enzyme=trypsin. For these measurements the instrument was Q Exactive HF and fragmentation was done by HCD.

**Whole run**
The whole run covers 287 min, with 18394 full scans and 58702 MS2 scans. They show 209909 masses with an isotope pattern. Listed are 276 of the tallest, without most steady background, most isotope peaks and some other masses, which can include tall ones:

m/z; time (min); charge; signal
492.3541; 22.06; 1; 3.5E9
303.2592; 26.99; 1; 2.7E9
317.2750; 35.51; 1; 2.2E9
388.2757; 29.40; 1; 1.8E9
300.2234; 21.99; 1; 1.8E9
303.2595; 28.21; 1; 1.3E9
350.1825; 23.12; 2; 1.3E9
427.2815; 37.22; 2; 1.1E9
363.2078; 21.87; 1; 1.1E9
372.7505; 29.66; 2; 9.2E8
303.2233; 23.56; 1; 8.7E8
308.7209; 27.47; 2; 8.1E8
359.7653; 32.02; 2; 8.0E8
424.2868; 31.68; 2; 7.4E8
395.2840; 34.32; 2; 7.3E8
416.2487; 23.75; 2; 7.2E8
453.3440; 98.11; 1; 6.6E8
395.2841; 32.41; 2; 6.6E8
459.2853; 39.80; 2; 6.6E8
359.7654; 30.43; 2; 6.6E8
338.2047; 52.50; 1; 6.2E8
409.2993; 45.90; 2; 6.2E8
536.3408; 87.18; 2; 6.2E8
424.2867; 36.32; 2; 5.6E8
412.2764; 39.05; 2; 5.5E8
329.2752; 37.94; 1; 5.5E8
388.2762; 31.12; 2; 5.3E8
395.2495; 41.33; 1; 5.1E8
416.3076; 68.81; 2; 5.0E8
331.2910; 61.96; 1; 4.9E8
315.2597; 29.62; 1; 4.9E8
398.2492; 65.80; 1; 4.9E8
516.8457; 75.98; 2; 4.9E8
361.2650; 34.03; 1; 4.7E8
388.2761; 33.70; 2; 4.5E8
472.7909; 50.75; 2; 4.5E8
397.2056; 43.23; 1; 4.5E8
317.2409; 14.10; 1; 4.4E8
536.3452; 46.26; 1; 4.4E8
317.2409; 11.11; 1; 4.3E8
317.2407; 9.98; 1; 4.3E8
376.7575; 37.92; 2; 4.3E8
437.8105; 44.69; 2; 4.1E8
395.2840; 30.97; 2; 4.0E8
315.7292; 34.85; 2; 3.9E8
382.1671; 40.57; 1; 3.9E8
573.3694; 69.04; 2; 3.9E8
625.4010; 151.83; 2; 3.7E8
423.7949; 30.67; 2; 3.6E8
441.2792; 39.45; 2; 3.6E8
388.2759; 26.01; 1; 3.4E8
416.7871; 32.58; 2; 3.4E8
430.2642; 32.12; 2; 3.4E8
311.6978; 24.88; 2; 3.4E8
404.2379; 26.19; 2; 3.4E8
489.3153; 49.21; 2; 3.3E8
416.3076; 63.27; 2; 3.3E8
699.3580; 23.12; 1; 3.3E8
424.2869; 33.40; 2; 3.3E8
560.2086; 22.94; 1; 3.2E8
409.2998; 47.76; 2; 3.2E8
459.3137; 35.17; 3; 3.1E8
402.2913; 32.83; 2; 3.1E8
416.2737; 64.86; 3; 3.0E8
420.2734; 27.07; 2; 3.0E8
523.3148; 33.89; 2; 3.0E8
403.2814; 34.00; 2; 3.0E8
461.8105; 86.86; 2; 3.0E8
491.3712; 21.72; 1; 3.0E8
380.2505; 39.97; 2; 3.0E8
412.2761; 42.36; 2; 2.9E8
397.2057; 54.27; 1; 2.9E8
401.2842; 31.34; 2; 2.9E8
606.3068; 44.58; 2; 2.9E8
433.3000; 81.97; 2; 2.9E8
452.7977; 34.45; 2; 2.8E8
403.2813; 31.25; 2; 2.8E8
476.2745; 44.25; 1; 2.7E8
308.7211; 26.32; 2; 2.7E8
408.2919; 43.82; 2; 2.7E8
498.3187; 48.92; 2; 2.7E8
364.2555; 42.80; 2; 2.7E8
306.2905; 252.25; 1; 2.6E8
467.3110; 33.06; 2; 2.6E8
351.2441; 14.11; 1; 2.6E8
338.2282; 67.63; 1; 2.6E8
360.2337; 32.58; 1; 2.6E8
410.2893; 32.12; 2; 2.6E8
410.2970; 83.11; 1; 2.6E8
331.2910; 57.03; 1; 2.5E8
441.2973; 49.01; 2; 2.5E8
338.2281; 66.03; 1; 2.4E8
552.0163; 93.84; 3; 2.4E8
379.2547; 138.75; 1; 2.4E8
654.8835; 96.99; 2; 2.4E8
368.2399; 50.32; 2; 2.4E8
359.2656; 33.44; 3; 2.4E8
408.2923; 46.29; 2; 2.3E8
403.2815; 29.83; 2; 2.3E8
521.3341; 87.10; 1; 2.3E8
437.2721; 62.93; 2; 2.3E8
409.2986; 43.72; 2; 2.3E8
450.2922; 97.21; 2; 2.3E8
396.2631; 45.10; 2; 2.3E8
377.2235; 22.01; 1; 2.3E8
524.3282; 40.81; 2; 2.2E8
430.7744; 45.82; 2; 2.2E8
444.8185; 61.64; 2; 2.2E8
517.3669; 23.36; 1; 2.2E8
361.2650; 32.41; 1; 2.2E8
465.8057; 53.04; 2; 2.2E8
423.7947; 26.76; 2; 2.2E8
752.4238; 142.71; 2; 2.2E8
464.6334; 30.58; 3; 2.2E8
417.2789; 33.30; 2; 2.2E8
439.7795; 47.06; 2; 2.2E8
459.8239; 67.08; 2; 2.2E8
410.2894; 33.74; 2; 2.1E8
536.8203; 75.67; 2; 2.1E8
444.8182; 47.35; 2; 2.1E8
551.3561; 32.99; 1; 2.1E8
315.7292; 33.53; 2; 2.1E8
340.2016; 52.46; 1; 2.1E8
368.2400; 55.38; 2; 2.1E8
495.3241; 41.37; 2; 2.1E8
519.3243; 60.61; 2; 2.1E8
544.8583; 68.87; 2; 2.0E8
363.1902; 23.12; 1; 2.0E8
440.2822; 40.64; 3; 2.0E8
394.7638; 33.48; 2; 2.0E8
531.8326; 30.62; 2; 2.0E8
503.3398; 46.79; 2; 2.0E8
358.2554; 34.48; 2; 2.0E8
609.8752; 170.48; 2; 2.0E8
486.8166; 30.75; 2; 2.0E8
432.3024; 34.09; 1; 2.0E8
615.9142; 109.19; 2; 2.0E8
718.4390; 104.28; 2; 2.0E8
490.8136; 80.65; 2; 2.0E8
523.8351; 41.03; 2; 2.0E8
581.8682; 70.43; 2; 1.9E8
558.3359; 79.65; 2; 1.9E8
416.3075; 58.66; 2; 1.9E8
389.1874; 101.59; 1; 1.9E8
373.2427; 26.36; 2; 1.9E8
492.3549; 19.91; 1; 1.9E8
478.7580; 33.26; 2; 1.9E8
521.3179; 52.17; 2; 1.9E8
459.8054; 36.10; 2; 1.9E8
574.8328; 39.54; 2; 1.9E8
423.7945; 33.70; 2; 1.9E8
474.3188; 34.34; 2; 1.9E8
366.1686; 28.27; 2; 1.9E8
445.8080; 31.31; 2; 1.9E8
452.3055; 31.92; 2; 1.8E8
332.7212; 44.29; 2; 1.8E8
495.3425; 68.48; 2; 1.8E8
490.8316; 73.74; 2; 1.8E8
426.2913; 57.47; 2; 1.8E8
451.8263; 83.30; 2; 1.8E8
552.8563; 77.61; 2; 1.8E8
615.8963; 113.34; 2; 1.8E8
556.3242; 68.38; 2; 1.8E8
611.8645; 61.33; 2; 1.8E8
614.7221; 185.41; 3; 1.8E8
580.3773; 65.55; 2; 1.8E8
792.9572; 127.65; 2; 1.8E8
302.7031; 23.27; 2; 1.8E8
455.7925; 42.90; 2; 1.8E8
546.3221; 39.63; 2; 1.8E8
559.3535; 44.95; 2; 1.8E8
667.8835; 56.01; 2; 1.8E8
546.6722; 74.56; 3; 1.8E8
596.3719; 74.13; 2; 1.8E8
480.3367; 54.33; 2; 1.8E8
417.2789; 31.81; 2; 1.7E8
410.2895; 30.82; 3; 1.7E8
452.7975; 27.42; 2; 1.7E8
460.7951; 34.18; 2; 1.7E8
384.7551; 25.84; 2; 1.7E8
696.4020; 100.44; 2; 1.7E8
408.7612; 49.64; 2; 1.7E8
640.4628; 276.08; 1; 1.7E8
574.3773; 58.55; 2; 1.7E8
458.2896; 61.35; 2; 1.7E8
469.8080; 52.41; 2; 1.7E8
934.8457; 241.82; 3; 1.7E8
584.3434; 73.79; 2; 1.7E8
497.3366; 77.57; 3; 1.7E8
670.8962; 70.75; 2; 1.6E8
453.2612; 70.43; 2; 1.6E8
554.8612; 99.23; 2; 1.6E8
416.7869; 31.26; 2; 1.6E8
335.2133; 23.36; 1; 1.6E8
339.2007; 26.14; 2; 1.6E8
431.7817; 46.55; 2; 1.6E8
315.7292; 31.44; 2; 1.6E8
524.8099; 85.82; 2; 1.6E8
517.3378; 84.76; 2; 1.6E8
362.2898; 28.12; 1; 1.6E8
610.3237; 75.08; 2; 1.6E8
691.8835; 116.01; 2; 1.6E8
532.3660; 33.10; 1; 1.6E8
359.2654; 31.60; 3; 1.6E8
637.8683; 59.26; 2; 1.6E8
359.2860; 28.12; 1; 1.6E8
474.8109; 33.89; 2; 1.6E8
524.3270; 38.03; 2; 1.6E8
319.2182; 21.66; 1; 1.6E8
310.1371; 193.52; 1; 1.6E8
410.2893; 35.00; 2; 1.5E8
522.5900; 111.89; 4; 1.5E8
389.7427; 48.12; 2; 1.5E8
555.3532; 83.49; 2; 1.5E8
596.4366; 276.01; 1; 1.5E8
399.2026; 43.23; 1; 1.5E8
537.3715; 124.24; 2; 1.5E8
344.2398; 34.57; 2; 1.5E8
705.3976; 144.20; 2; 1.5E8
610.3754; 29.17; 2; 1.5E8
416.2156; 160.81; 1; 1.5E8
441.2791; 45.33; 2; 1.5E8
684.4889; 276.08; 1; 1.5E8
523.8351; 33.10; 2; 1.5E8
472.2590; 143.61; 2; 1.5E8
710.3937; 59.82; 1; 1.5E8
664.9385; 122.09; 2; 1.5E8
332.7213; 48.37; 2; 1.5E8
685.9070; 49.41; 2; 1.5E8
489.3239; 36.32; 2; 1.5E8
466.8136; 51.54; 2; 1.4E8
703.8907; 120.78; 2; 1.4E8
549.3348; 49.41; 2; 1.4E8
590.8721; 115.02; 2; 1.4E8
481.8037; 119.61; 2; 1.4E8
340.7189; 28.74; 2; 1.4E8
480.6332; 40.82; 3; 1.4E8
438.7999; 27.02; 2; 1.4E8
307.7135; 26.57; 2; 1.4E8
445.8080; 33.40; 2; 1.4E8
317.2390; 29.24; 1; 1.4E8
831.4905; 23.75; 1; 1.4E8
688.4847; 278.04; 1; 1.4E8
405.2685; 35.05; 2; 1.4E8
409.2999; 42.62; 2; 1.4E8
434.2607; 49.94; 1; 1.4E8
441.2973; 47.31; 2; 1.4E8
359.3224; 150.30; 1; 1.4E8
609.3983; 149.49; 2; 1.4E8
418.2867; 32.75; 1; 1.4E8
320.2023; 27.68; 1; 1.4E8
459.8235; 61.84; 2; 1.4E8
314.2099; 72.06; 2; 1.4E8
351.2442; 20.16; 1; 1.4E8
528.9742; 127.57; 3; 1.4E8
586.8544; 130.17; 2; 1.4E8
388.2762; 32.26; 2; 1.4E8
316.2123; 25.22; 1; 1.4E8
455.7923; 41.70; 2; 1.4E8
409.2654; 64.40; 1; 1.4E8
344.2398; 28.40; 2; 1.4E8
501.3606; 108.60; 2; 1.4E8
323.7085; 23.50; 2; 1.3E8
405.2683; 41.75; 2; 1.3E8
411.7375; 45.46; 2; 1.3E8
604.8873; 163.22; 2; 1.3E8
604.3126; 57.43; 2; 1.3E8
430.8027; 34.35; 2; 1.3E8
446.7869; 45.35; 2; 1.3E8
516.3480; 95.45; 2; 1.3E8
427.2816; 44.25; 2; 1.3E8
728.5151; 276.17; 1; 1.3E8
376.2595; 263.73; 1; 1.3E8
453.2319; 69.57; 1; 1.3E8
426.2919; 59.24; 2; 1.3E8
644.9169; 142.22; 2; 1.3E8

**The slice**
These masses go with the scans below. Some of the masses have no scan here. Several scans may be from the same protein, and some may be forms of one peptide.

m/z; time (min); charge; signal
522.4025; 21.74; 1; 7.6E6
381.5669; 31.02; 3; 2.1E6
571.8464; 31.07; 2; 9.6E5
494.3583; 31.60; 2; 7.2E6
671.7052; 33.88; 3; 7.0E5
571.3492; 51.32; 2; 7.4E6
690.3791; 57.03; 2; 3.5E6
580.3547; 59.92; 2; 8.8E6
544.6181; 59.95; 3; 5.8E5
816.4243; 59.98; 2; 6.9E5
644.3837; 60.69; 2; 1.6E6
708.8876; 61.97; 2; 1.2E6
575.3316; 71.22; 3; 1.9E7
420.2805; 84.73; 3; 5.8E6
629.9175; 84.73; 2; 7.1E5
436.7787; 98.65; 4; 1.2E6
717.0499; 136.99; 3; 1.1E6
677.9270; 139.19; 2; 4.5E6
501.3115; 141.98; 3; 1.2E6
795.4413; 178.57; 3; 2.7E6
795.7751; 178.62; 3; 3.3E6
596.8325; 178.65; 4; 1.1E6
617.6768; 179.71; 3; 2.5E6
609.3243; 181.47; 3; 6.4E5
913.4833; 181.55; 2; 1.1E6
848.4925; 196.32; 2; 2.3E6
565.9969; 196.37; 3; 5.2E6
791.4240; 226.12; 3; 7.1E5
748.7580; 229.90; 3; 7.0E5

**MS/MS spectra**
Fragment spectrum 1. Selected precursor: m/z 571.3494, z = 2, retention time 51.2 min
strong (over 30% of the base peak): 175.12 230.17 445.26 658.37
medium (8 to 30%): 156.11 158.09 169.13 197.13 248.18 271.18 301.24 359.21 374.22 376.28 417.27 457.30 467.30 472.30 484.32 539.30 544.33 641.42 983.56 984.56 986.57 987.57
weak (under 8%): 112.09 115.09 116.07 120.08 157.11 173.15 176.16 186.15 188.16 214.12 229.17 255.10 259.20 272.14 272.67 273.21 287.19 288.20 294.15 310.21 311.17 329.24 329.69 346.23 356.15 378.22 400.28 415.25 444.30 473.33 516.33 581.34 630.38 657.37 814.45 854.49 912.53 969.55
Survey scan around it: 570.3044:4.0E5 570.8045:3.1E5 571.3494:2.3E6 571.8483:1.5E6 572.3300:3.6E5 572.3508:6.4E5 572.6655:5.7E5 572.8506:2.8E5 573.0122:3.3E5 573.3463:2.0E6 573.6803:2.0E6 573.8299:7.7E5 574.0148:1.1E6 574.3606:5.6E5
Putative peptide: [TMT6plex]-GSAVNPVLR (99%)
Explained peaks: 175.12 (y1) | 288.20 (y2) | 484.32 (y4) | 287.19 (b1) | 374.22 (b2) | 445.26 (b3) | 544.33 (b4) | 658.37 (b5) | 854.49 (b7) | 157.11 (y1-H2O) | 158.09 (y1-NH3) | 271.18 (y2-NH3) | 467.30 (y4-NH3) | 581.34 (y5-NH3) | 259.20 (a1) | 346.23 (a2) | 417.27 (a3) | 516.33 (a4) | 630.38 (a5) | 169.13 (int(PV-CO)) | 197.13 (int(PV)) | 214.12 (int(VN)) | 310.21 (int(PVL)) | 311.17 (int(VNP)) | 112.09 (immonium R-NH3) | 230.17 (tag ion)

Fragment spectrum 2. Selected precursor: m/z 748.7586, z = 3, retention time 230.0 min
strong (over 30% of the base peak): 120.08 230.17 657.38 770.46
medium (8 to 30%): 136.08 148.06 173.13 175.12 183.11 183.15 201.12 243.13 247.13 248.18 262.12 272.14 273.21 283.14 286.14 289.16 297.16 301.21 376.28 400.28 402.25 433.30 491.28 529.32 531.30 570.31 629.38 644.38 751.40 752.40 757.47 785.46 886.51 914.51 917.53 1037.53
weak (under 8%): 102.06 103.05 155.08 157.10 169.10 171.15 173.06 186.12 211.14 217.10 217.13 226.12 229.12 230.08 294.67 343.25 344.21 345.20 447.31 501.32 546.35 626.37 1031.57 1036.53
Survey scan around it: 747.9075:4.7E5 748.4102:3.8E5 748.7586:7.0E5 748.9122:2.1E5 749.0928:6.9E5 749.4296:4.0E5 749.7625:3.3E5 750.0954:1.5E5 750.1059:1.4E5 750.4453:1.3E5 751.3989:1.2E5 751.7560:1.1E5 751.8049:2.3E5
Putative peptide: [TMT6plex]-AVEQLFNVTVEGVQVLNR (99%)
Explained peaks: 175.12 (y1) | 289.16 (y2) | 402.25 (y3) | 501.32 (y4) | 629.38 (y5) | 785.46 (y7) | 914.51 (y8) | 301.21 (b1) | 400.28 (b2) | 529.32 (b3) | 657.38 (b4) | 770.46 (b5) | 917.53 (b6) | 1031.57 (b7) | 272.14 (y2-NH3) | 273.21 (a1) | 157.10 (int(GV)) | 173.13 (int(VT-CO)) | 183.11 (int(VT-H2O)) | 201.12 (int(VT)) | 229.12 (int(VE)) | 262.12 (int(FN)) | 286.14 (int(VEG)) | 102.06 (immonium E) | 120.08 (immonium F) | 230.17 (tag ion)

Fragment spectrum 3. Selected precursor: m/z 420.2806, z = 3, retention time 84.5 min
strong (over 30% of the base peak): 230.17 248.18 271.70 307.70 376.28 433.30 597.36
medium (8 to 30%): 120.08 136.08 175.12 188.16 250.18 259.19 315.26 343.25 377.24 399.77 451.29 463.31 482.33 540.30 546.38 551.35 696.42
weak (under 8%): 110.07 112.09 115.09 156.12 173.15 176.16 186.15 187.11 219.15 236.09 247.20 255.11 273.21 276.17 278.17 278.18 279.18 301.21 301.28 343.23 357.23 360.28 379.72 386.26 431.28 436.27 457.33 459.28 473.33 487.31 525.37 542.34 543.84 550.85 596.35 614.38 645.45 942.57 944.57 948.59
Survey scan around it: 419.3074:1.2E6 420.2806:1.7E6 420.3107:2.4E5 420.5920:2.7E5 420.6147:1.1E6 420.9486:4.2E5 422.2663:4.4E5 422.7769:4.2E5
Putative peptide: [TMT6plex]-IRDVIGK[TMT6plex] (99%)
Explained peaks: 376.28 (y1) | 433.30 (y2) | 546.38 (y3) | 645.45 (y4) | 343.25 (b1) | 250.18 (b2++) | 614.38 (b3) | 307.70 (b3++) | 357.23 (b4++) | 482.33 (b2-NH3) | 597.36 (b3-NH3) | 696.42 (b4-NH3) | 315.26 (a1) | 112.09 (immonium R-NH3) | 230.17 (tag ion)

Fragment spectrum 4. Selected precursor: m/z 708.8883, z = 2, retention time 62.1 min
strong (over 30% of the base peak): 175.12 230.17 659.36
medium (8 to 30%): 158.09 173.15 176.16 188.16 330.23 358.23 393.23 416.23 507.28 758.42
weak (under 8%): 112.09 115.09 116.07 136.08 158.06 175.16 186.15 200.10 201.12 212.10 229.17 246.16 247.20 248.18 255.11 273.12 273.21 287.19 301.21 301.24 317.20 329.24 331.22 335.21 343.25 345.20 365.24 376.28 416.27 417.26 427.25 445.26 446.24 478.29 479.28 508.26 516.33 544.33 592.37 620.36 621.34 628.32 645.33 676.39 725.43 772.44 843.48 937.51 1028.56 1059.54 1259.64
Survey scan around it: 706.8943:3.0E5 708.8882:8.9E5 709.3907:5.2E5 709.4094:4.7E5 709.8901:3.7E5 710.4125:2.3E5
Putative peptide: [TMT6plex]-QSVDIAQGVDR (99%)
Explained peaks: 175.12 (y1) | 446.24 (y4) | 645.33 (y6) | 758.42 (y7) | 1059.54 (y10) | 358.23 (b1) | 445.26 (b2) | 544.33 (b3) | 659.36 (b4) | 772.44 (b5) | 843.48 (b6) | 1028.56 (b8) | 158.09 (y1-NH3) | 273.12 (y2-NH3) | 427.25 (b2-H2O) | 330.23 (a1) | 417.26 (a2) | 516.33 (a3) | 112.09 (immonium R-NH3) | 230.17 (tag ion)

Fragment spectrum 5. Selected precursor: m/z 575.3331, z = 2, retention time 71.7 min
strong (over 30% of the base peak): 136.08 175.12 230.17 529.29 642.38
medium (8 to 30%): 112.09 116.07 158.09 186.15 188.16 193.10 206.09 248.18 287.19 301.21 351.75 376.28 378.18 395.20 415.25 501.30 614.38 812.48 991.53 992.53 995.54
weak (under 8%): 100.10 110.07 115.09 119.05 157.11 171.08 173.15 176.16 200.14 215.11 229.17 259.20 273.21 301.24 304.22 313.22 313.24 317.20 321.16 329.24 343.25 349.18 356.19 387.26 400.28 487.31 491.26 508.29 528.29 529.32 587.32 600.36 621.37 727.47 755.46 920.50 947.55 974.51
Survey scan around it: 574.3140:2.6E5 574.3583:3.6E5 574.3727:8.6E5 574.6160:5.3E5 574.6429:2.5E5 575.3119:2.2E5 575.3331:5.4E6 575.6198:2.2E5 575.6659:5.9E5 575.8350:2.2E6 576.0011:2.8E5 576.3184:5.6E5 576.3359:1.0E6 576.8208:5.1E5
Putative peptide: [TMT6plex]-GQNLLGYR (99%)
Explained peaks: 175.12 (y1) | 395.20 (y3) | 508.29 (y4) | 621.37 (y5) | 287.19 (b1) | 415.25 (b2) | 529.29 (b3) | 642.38 (b4) | 755.46 (b5) | 812.48 (b6) | 157.11 (y1-H2O) | 158.09 (y1-NH3) | 321.16 (y2-NH3) | 378.18 (y3-NH3) | 491.26 (y4-NH3) | 259.20 (a1) | 387.26 (a2) | 501.30 (a3) | 614.38 (a4) | 727.47 (a5) | 356.19 (int(QNL)) | 112.09 (immonium R-NH3) | 136.08 (immonium Y) | 230.17 (tag ion)

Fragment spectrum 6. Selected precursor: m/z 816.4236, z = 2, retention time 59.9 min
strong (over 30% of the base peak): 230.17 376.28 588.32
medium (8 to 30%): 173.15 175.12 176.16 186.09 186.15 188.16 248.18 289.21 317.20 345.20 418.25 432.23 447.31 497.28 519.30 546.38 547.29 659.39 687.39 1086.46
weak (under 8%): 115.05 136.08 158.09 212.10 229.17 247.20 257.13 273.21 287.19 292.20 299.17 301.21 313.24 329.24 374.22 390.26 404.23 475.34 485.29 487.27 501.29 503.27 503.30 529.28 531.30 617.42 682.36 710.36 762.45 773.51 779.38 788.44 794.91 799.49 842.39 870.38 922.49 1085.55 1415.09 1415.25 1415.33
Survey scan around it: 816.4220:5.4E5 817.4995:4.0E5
Putative peptide: [TMT6plex]-STEYC[Carbamidomethyl]TDVAK[TMT6plex] (99%)
Explained peaks: 376.28 (y1) | 447.31 (y2) | 546.38 (y3) | 762.45 (y5) | 922.49 (y6) | 1085.55 (y7) | 317.20 (b1) | 418.25 (b2) | 547.29 (b3) | 710.36 (b4) | 870.38 (b5) | 1086.46 (b7) | 529.28 (b3-H2O) | 289.21 (a1) | 390.26 (a2) | 519.30 (a3) | 682.36 (a4) | 842.39 (a5) | 136.08 (immonium Y) | 230.17 (tag ion)

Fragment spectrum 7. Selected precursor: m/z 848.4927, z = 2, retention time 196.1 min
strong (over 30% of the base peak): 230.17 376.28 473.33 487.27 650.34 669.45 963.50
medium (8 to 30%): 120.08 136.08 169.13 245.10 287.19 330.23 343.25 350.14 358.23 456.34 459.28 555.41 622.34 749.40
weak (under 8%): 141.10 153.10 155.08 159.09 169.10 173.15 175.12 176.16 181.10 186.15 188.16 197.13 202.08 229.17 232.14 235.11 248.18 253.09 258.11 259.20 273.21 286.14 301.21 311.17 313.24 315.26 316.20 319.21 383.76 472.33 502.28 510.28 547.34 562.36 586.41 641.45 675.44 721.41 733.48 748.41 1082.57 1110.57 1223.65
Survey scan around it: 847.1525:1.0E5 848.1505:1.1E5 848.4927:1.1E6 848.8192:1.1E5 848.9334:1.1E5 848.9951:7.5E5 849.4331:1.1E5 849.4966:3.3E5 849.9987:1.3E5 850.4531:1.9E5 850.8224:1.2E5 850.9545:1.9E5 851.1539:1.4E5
Putative peptide: [TMT6plex]-GAEYVVDFLPK[TMT6plex] (99%)
Explained peaks: 376.28 (y1) | 473.33 (y2) | 586.41 (y3) | 733.48 (y4) | 287.19 (b1) | 358.23 (b2) | 487.27 (b3) | 650.34 (b4) | 749.40 (b5) | 963.50 (b7) | 1110.57 (b8) | 1223.65 (b9) | 259.20 (a1) | 330.23 (a2) | 459.28 (a3) | 622.34 (a4) | 721.41 (a5) | 1082.57 (a8) | 120.08 (immonium F) | 136.08 (immonium Y) | 230.17 (tag ion)

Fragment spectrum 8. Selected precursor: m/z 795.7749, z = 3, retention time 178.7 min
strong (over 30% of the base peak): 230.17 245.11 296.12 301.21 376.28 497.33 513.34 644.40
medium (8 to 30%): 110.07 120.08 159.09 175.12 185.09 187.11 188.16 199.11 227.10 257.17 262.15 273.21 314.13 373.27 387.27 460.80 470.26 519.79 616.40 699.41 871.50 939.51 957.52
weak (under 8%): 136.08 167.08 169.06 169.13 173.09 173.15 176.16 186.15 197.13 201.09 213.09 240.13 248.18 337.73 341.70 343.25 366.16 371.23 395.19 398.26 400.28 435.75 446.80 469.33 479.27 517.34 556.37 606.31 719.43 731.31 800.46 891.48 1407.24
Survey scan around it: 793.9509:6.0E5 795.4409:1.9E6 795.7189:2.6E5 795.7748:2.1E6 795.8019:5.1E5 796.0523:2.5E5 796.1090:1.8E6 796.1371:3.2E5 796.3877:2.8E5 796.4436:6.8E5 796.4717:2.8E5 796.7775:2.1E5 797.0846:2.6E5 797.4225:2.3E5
Putative peptide: [TMT6plex]-APVFPESVAEGTVATWHK[TMT6plex] as its M+1 isotope (99%)
Explained peaks: 376.28 (y1) | 513.34 (y2) | 257.17 (y2++) | 699.41 (y3) | 800.46 (y4) | 871.50 (y5) | 301.21 (b1) | 398.26 (b2) | 497.33 (b3) | 644.40 (b4) | 957.52 (b7) | 341.70 (y3-NH3++) | 939.51 (b7-H2O) | 273.21 (a1) | 469.33 (a3) | 616.40 (a4) | 169.13 (int(PV-CO)) | 173.09 (int(AT)) | 187.11 (int(SV)) | 197.13 (int(PV)) | 199.11 (int(PE-CO)) | 201.09 (int(AE)) | 227.10 (int(PE)) | 296.12 (int(PES-H2O)) | 314.13 (int(PES)) | 110.07 (immonium H) | 120.08 (immonium F) | 159.09 (immonium W) | 230.17 (tag ion)

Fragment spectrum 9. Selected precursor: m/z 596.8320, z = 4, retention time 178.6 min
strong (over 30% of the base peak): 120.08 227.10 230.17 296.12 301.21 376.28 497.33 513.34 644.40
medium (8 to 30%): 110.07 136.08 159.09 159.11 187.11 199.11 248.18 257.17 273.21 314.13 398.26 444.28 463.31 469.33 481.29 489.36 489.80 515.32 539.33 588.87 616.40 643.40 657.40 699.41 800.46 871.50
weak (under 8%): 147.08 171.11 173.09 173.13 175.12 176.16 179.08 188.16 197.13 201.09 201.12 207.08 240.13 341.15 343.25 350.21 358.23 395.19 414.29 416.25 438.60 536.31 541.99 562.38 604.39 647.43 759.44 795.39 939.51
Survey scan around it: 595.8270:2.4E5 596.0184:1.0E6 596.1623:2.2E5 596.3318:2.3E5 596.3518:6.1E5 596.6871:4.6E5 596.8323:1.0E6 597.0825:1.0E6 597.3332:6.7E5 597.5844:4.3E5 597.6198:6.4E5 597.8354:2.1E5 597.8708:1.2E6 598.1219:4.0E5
Putative peptide: [TMT6plex]-APVFPESVAEGTVATWHK[TMT6plex] (99%)
Explained peaks: 376.28 (y1) | 513.34 (y2) | 257.17 (y2++) | 699.41 (y3) | 350.21 (y3++) | 800.46 (y4) | 871.50 (y5) | 536.31 (y7++) | 301.21 (b1) | 398.26 (b2) | 497.33 (b3) | 644.40 (b4) | 939.51 (b7-H2O) | 273.21 (a1) | 469.33 (a3) | 616.40 (a4) | 159.11 (int(SV-CO)) | 171.11 (int(VA)) | 173.09 (int(AT)) | 173.13 (int(TV-CO)) | 187.11 (int(SV)) | 197.13 (int(PV)) | 199.11 (int(PE-CO)) | 201.09 (int(AE)) | 201.12 (int(TV)) | 227.10 (int(PE)) | 296.12 (int(PES-H2O)) | 314.13 (int(PES)) | 110.07 (immonium H) | 120.08 (immonium F) | 159.09 (immonium W) | 230.17 (tag ion)

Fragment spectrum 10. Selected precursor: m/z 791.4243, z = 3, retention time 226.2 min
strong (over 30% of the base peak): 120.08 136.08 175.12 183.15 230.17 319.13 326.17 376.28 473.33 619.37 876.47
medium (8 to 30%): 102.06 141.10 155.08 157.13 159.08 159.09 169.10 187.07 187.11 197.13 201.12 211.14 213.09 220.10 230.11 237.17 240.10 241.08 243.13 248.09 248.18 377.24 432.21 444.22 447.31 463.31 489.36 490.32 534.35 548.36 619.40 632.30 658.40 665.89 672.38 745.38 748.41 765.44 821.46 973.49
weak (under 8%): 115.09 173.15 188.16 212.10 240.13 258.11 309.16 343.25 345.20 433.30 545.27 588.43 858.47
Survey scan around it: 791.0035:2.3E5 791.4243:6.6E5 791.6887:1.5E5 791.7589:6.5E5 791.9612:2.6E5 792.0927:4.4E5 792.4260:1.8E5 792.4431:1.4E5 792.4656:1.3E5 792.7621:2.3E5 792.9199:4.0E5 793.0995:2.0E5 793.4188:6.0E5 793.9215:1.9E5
Putative peptide: [TMT6plex]-FLEEQIEAPIDIISTGPDR (99%)
Explained peaks: 175.12 (y1) | 444.22 (y4) | 545.27 (y5) | 632.30 (y6) | 745.38 (y7) | 858.47 (y8) | 973.49 (y9) | 377.24 (b1) | 490.32 (b2) | 619.37 (b3) | 748.41 (b4) | 876.47 (b5) | 326.17 (int(PID)) | 102.06 (immonium E) | 120.08 (immonium F) | 230.17 (tag ion)

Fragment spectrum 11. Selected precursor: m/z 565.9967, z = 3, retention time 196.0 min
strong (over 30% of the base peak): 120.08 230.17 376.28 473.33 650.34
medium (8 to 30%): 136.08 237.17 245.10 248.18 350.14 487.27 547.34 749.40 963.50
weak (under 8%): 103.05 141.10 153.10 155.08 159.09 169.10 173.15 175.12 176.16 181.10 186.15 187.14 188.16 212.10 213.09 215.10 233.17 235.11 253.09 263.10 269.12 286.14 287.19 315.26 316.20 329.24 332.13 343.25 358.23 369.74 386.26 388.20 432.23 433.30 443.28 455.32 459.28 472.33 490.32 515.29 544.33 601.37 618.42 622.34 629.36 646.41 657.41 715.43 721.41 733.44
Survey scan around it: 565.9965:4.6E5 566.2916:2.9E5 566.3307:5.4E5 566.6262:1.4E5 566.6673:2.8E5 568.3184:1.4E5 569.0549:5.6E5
Same neutral mass as scan 7, in a different charge state and at about the same time. Shared peaks include scan 7's b1, b2, b3, b4, b5, b7, y1 and y2.
Putative peptide: [TMT6plex]-GAEYVVDFLPK[TMT6plex] (99%)
Explained peaks: 376.28 (y1) | 473.33 (y2) | 237.17 (y2++) | 287.19 (b1) | 358.23 (b2) | 487.27 (b3) | 650.34 (b4) | 749.40 (b5) | 963.50 (b7) | 455.32 (y2-H2O) | 459.28 (a3) | 622.34 (a4) | 721.41 (a5) | 215.10 (int(VD)) | 235.11 (int(DF-CO)) | 263.10 (int(DF)) | 120.08 (immonium F) | 136.08 (immonium Y) | 230.17 (tag ion)

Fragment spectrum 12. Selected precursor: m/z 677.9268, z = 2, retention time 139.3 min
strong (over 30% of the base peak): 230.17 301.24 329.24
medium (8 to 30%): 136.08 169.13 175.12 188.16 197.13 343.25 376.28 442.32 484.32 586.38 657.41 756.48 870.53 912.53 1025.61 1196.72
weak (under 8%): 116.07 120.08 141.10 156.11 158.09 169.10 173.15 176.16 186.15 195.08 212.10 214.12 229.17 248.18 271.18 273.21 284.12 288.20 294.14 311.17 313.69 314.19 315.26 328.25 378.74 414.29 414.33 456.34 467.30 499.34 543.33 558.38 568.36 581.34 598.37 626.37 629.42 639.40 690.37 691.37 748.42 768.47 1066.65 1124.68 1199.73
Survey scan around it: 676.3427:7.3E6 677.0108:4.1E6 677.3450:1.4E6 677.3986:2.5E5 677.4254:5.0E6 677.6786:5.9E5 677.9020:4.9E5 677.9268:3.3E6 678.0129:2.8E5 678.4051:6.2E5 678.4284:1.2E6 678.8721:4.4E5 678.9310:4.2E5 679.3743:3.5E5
Putative peptide: [TMT6plex]-VLGSAVNPVLR as its M+1 isotope (99%)
Explained peaks: 175.12 (y1) | 288.20 (y2) | 484.32 (y4) | 598.37 (y5) | 768.47 (y7) | 912.53 (y9) | 1025.61 (y10) | 329.24 (b1) | 442.32 (b2) | 499.34 (b3) | 586.38 (b4) | 657.41 (b5) | 756.48 (b6) | 870.53 (b7) | 1066.65 (b9) | 158.09 (y1-NH3) | 271.18 (y2-NH3) | 467.30 (y4-NH3) | 581.34 (y5-NH3) | 568.36 (b4-H2O) | 639.40 (b5-H2O) | 301.24 (a1) | 414.33 (a2) | 558.38 (a4) | 629.42 (a5) | 169.13 (int(PV-CO)) | 197.13 (int(PV)) | 212.10 (int(NP)) | 214.12 (int(VN)) | 311.17 (int(VNP)) | 230.17 (tag ion)

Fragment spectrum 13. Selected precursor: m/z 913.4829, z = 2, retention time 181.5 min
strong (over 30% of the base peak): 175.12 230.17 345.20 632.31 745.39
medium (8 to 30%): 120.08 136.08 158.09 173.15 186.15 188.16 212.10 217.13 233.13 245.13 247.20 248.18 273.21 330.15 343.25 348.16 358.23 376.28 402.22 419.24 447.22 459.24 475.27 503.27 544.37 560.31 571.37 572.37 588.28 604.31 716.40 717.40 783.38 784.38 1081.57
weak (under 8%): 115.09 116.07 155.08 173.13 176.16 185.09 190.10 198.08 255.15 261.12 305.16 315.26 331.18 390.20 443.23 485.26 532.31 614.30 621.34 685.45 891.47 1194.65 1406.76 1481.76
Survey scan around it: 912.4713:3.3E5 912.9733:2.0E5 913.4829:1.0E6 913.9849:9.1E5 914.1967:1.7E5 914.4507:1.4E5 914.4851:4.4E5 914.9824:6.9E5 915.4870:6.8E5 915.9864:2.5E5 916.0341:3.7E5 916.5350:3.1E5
Putative peptide: [TMT6plex]-DGTELPYSITTPFR (99%)
Explained peaks: 175.12 (y1) | 419.24 (y3) | 621.34 (y5) | 1081.57 (y9) | 1194.65 (y10) | 1481.76 (y13) | 345.20 (b1) | 402.22 (b2) | 503.27 (b3) | 632.31 (b4) | 745.39 (b5) | 158.09 (y1-NH3) | 305.16 (y2-NH3) | 604.31 (y5-NH3) | 717.40 (y6-NH3) | 485.26 (b3-H2O) | 614.30 (b4-H2O) | 475.27 (a3) | 217.13 (int(PF-CO)) | 233.13 (int(PY-CO)) | 245.13 (int(PF)) | 261.12 (int(PY)) | 330.15 (int(PYS-H2O)) | 348.16 (int(PYS)) | 447.22 (int(TTPF)) | 120.08 (immonium F) | 136.08 (immonium Y) | 230.17 (tag ion)

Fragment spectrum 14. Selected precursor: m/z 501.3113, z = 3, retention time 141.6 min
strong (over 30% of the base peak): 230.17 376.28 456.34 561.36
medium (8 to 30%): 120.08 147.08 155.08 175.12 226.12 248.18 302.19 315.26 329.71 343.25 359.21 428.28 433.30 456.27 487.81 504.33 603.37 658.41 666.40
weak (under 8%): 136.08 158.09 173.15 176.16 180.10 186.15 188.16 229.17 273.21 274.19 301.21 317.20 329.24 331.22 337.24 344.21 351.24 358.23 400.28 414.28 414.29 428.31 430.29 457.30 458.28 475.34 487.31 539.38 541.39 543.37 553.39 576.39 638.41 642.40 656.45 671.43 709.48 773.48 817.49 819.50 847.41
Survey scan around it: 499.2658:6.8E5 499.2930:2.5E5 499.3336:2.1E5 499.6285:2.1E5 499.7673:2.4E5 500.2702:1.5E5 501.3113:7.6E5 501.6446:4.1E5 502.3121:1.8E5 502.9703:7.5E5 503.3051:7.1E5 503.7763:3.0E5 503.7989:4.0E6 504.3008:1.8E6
Putative peptide: [TMT6plex]-IIM[Oxidation]LGAPGAGK[TMT6plex] (99%)
Explained peaks: 376.28 (y1) | 433.30 (y2) | 504.33 (y3) | 561.36 (y4) | 658.41 (y5) | 329.71 (y5++) | 343.25 (b1) | 456.34 (b2) | 603.37 (b3) | 773.48 (b5) | 487.31 (y3-NH3) | 539.38 (b3-CH4SO) | 709.48 (b5-CH4SO) | 315.26 (a1) | 226.12 (int(GAP)) | 230.17 (tag ion)

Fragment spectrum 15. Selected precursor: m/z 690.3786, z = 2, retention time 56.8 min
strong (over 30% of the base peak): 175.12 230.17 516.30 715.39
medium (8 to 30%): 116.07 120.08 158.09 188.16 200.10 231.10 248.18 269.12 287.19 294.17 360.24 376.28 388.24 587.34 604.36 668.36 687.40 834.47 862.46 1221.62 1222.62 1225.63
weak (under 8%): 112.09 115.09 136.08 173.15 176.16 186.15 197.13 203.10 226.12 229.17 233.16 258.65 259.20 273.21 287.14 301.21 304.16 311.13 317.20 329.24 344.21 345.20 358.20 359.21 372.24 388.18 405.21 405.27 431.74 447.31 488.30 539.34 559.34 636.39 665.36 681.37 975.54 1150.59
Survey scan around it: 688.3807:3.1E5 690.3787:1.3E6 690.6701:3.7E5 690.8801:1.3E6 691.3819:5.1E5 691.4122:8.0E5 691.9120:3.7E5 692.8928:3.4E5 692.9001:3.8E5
Putative peptide: [TMT6plex]-GTQAQFITER (99%)
Explained peaks: 175.12 (y1) | 304.16 (y2) | 405.21 (y3) | 665.36 (y5) | 287.19 (b1) | 388.24 (b2) | 516.30 (b3) | 587.34 (b4) | 715.39 (b5) | 862.46 (b6) | 975.54 (b7) | 158.09 (y1-NH3) | 287.14 (y2-NH3) | 388.18 (y3-NH3) | 259.20 (a1) | 360.24 (a2) | 488.30 (a3) | 559.34 (a4) | 687.40 (a5) | 834.47 (a6) | 681.37 (p-H2O++) | 200.10 (int(QA)) | 203.10 (int(TE-CO)) | 231.10 (int(TE)) | 112.09 (immonium R-NH3) | 120.08 (immonium F) | 230.17 (tag ion)

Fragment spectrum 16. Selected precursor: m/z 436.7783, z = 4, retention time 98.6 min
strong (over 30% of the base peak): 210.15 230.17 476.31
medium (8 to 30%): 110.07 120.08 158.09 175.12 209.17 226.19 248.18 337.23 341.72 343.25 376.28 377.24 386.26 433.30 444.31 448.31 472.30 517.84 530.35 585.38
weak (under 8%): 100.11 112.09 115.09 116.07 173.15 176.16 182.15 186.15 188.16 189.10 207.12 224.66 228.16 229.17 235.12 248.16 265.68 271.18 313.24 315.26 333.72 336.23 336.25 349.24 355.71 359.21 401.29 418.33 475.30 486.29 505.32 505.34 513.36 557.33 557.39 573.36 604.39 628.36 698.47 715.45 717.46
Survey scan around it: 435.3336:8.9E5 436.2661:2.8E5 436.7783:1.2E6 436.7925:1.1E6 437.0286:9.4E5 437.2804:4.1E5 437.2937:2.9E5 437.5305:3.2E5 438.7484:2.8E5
Putative peptide: [TMT6plex]-FVPHFK[TMT6plex]PGK[TMT6plex] (99%)
Explained peaks: 376.28 (y1) | 433.30 (y2) | 530.35 (y3) | 265.68 (y3++) | 444.31 (y4++) | 517.84 (y5++) | 377.24 (b1) | 476.31 (b2) | 573.36 (b3) | 355.71 (b4++) | 349.24 (a1) | 448.31 (a2) | 110.07 (immonium H) | 120.08 (immonium F) | 230.17 (tag ion)

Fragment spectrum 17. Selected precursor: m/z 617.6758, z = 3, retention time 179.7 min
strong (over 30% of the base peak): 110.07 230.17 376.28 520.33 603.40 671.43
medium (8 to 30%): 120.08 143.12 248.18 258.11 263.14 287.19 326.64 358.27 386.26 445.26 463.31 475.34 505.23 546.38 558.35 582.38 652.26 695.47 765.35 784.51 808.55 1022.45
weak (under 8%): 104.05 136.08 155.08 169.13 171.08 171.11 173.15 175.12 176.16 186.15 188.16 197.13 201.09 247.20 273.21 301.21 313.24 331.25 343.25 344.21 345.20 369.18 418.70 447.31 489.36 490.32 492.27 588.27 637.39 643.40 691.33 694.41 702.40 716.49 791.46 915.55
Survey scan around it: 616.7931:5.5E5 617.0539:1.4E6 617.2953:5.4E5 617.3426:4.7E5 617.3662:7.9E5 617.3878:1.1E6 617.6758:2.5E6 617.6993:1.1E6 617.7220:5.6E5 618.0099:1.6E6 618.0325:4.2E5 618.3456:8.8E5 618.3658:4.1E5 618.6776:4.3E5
Putative peptide: [TMT6plex]-C[Carbamidomethyl]DM[Oxidation]IAEGIIGAVK[TMT6plex] (98%)
Explained peaks: 376.28 (y1) | 475.34 (y2) | 546.38 (y3) | 603.40 (y4) | 716.49 (y5) | 505.23 (b2) | 652.26 (b3) | 765.35 (b4) | 1022.45 (b7) | 358.27 (y1-H2O) | 588.27 (b3-CH4SO) | 258.11 (int(AEG)) | 104.05 (immonium M) | 230.17 (tag ion)
Looks chimeric with: [TMT6plex]-GVPVLLLHPGFNK[TMT6plex] (3+), giving 386.26 (b2) | 490.32 (y2) | 582.38 (b4) | 637.39 (y3) | 694.41 (y4) | 695.47 (b5) | 791.46 (y5) | 808.55 (b6)

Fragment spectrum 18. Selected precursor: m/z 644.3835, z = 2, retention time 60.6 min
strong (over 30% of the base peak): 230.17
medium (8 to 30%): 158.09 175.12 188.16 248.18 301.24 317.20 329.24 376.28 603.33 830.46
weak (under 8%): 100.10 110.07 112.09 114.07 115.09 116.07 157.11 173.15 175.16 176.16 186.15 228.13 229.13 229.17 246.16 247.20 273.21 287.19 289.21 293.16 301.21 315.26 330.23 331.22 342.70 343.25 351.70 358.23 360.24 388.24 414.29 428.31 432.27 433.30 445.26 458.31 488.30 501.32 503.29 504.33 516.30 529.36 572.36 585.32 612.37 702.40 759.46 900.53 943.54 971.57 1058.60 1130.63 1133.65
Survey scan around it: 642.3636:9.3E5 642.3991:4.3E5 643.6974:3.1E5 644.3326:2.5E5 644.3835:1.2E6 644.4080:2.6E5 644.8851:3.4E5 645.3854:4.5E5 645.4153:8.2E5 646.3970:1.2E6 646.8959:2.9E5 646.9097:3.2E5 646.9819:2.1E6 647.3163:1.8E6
Putative peptide: [TMT6plex]-SAGASVQLVAR (99%)
Explained peaks: 175.12 (y1) | 246.16 (y2) | 458.31 (y4) | 900.53 (y9) | 971.57 (y10) | 317.20 (b1) | 388.24 (b2) | 445.26 (b3) | 516.30 (b4) | 603.33 (b5) | 702.40 (b6) | 830.46 (b7) | 943.54 (b8) | 157.11 (y1-H2O) | 158.09 (y1-NH3) | 229.13 (y2-NH3) | 585.32 (b5-H2O) | 289.21 (a1) | 360.24 (a2) | 488.30 (a4) | 112.09 (immonium R-NH3) | 230.17 (tag ion)

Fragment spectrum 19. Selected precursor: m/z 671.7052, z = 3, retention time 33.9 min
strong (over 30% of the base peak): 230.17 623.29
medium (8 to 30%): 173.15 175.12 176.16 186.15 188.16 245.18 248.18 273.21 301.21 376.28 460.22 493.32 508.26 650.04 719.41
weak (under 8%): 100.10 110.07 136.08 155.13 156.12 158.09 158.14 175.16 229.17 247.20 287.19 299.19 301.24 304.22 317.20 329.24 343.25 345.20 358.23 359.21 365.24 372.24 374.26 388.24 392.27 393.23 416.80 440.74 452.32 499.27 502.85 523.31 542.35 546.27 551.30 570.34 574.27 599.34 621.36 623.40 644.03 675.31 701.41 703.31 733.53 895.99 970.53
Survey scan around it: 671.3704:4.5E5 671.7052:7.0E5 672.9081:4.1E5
Putative peptide: [TMT6plex]-DDNEM[Oxidation]GTTAVK[TMT6plex]K[TMT6plex] as its M+1 isotope (90%)
Explained peaks: 376.28 (y1) | 733.53 (y2) | 416.80 (y3++) | 452.32 (y4++) | 502.85 (y5++) | 345.20 (b1) | 460.22 (b2) | 574.27 (b3) | 703.31 (b4) | 317.20 (a1) | 546.27 (a3) | 675.31 (a4) | 650.04 (p-CH4SO+++) | 230.17 (tag ion)

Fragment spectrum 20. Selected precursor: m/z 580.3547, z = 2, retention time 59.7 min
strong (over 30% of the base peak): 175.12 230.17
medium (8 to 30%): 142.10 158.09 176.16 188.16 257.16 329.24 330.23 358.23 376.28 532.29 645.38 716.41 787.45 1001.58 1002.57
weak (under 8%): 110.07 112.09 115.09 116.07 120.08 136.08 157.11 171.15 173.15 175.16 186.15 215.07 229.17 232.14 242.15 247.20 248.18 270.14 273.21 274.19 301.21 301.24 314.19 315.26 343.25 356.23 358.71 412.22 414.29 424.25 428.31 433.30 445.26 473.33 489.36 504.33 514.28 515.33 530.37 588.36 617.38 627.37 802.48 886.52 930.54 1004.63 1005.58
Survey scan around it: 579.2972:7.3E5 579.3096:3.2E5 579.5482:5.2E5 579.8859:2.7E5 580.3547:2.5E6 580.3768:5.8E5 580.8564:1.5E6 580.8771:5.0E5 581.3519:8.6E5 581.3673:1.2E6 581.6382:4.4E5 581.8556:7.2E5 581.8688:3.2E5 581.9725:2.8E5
Putative peptide: [TMT6plex]-QSSIAAVVR (99%)
Explained peaks: 175.12 (y1) | 274.19 (y2) | 515.33 (y5) | 802.48 (y8) | 358.23 (b1) | 445.26 (b2) | 532.29 (b3) | 645.38 (b4) | 716.41 (b5) | 787.45 (b6) | 886.52 (b7) | 157.11 (y1-H2O) | 158.09 (y1-NH3) | 257.16 (y2-NH3) | 356.23 (y3-NH3) | 514.28 (b3-H2O) | 627.37 (b4-H2O) | 330.23 (a1) | 617.38 (a4) | 242.15 (int(AAV)) | 112.09 (immonium R-NH3) | 230.17 (tag ion)

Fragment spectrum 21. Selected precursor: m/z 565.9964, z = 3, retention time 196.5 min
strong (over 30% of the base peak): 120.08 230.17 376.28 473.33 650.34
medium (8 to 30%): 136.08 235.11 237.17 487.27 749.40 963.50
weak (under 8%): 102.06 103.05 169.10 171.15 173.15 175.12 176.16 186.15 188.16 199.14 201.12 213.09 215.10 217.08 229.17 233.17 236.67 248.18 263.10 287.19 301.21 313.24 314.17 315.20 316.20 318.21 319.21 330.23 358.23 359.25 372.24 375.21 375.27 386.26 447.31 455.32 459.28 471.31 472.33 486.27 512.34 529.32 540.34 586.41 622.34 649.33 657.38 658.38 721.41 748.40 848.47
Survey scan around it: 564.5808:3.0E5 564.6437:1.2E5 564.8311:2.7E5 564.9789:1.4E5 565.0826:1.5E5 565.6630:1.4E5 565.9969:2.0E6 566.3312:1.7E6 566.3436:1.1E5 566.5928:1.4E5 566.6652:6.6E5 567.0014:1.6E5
Same precursor as scan 11. The peaks in common include that scan's b2, b3, b4, b5, b7, y1, y2 and y2++.
Putative peptide: [TMT6plex]-GAEYVVDFLPK[TMT6plex] (99%)
Explained peaks: 376.28 (y1) | 473.33 (y2) | 237.17 (y2++) | 586.41 (y3) | 287.19 (b1) | 358.23 (b2) | 487.27 (b3) | 650.34 (b4) | 749.40 (b5) | 848.47 (b6) | 963.50 (b7) | 359.25 (y1-NH3) | 455.32 (y2-H2O) | 330.23 (a2) | 459.28 (a3) | 622.34 (a4) | 721.41 (a5) | 171.15 (int(VV-CO)) | 199.14 (int(VV)) | 215.10 (int(VD)) | 235.11 (int(DF-CO)) | 263.10 (int(DF)) | 314.17 (int(VVD)) | 102.06 (immonium E) | 120.08 (immonium F) | 136.08 (immonium Y) | 230.17 (tag ion)

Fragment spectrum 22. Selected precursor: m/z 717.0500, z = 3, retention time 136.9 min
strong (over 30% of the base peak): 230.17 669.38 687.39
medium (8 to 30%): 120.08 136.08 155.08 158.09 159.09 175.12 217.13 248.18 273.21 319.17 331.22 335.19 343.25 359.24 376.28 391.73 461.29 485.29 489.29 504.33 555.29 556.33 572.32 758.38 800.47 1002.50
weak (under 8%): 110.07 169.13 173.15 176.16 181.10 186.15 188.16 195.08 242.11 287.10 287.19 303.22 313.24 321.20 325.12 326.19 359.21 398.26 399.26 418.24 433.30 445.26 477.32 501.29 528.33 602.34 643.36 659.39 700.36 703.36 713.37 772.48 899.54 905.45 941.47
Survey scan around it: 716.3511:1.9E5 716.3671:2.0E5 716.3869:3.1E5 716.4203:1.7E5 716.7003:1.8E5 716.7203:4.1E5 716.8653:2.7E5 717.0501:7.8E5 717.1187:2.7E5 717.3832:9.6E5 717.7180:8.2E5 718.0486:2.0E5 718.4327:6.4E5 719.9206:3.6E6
Putative peptide: [TMT6plex]-TGTPTLVANPFANM[Oxidation]AVGSR (90%)
Explained peaks: 175.12 (y1) | 319.17 (y3) | 418.24 (y4) | 331.22 (b1) | 489.29 (b3) | 687.39 (b5) | 800.47 (b6) | 899.54 (b7) | 158.09 (y1-NH3) | 572.32 (y6-CH4SO) | 669.38 (b5-H2O) | 303.22 (a1) | 461.29 (a3) | 659.39 (a5) | 772.48 (a6) | 120.08 (immonium F) | 230.17 (tag ion)

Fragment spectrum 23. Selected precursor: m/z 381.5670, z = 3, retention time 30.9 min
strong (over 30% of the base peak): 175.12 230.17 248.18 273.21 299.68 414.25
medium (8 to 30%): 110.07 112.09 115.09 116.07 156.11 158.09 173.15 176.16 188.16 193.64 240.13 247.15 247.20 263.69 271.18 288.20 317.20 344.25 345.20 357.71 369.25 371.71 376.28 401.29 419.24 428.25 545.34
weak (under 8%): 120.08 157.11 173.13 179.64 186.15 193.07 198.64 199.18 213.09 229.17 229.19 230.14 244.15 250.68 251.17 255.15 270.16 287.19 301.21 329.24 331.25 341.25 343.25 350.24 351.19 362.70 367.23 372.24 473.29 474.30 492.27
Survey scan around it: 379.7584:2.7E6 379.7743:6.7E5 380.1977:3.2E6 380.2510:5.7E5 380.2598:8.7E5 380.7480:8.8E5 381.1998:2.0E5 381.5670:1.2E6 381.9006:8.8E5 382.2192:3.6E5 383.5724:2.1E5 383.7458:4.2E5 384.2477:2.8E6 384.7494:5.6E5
Putative peptide: [TMT6plex]-RPDGSLIR (99%)
Explained peaks: 175.12 (y1) | 288.20 (y2) | 401.29 (y3) | 545.34 (y5) | 193.64 (b1++) | 299.68 (b3++) | 371.71 (b5++) | 428.25 (b6++) | 157.11 (y1-H2O) | 158.09 (y1-NH3) | 271.18 (y2-NH3) | 362.70 (b5-H2O++) | 419.24 (b6-H2O++) | 112.09 (immonium R-NH3) | 230.17 (tag ion)

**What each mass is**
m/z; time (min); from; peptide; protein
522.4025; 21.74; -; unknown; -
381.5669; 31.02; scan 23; [TMT6plex]-RPDGSLIR; -
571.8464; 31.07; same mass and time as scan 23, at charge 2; [TMT6plex]-RPDGSLIR; -
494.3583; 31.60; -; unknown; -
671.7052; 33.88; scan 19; [TMT6plex]-DDNEM[Oxidation]GTTAVK[TMT6plex]K[TMT6plex] as its M+1 isotope; -
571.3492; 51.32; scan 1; [TMT6plex]-GSAVNPVLR; IDH1
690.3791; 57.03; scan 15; [TMT6plex]-GTQAQFITER; -
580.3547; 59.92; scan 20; [TMT6plex]-QSSIAAVVR; -
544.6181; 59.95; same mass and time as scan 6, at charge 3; [TMT6plex]-STEYC[Carbamidomethyl]TDVAK[TMT6plex]; -
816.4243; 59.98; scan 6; [TMT6plex]-STEYC[Carbamidomethyl]TDVAK[TMT6plex]; -
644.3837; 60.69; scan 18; [TMT6plex]-SAGASVQLVAR; -
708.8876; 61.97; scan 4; [TMT6plex]-QSVDIAQGVDR; -
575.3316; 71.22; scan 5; [TMT6plex]-GQNLLGYR; -
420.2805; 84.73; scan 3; [TMT6plex]-IRDVIGK[TMT6plex]; -
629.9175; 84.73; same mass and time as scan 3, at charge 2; [TMT6plex]-IRDVIGK[TMT6plex]; -
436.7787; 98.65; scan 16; [TMT6plex]-FVPHFK[TMT6plex]PGK[TMT6plex]; -
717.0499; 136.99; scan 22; [TMT6plex]-TGTPTLVANPFANM[Oxidation]AVGSR; -
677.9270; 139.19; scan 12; [TMT6plex]-VLGSAVNPVLR as its M+1 isotope; IDH1
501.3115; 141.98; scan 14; [TMT6plex]-IIM[Oxidation]LGAPGAGK[TMT6plex]; -
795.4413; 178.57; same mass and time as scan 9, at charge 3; [TMT6plex]-APVFPESVAEGTVATWHK[TMT6plex]; -
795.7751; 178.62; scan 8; [TMT6plex]-APVFPESVAEGTVATWHK[TMT6plex] as its M+1 isotope; -
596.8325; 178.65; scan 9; [TMT6plex]-APVFPESVAEGTVATWHK[TMT6plex]; -
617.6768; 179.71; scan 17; [TMT6plex]-C[Carbamidomethyl]DM[Oxidation]IAEGIIGAVK[TMT6plex]; -
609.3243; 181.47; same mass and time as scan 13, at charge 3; [TMT6plex]-DGTELPYSITTPFR; -
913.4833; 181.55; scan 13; [TMT6plex]-DGTELPYSITTPFR; -
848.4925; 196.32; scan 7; [TMT6plex]-GAEYVVDFLPK[TMT6plex]; -
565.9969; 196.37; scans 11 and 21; [TMT6plex]-GAEYVVDFLPK[TMT6plex]; -
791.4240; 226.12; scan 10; [TMT6plex]-FLEEQIEAPIDIISTGPDR; -
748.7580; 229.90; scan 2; [TMT6plex]-AVEQLFNVTVEGVQVLNR; -

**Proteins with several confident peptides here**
- Scans 1 and 12: 2 peptides of Isocitrate dehydrogenase, NADP-dependent (IDH1, R1CPY1). These scans cover residues 148-158 of its 767 residues.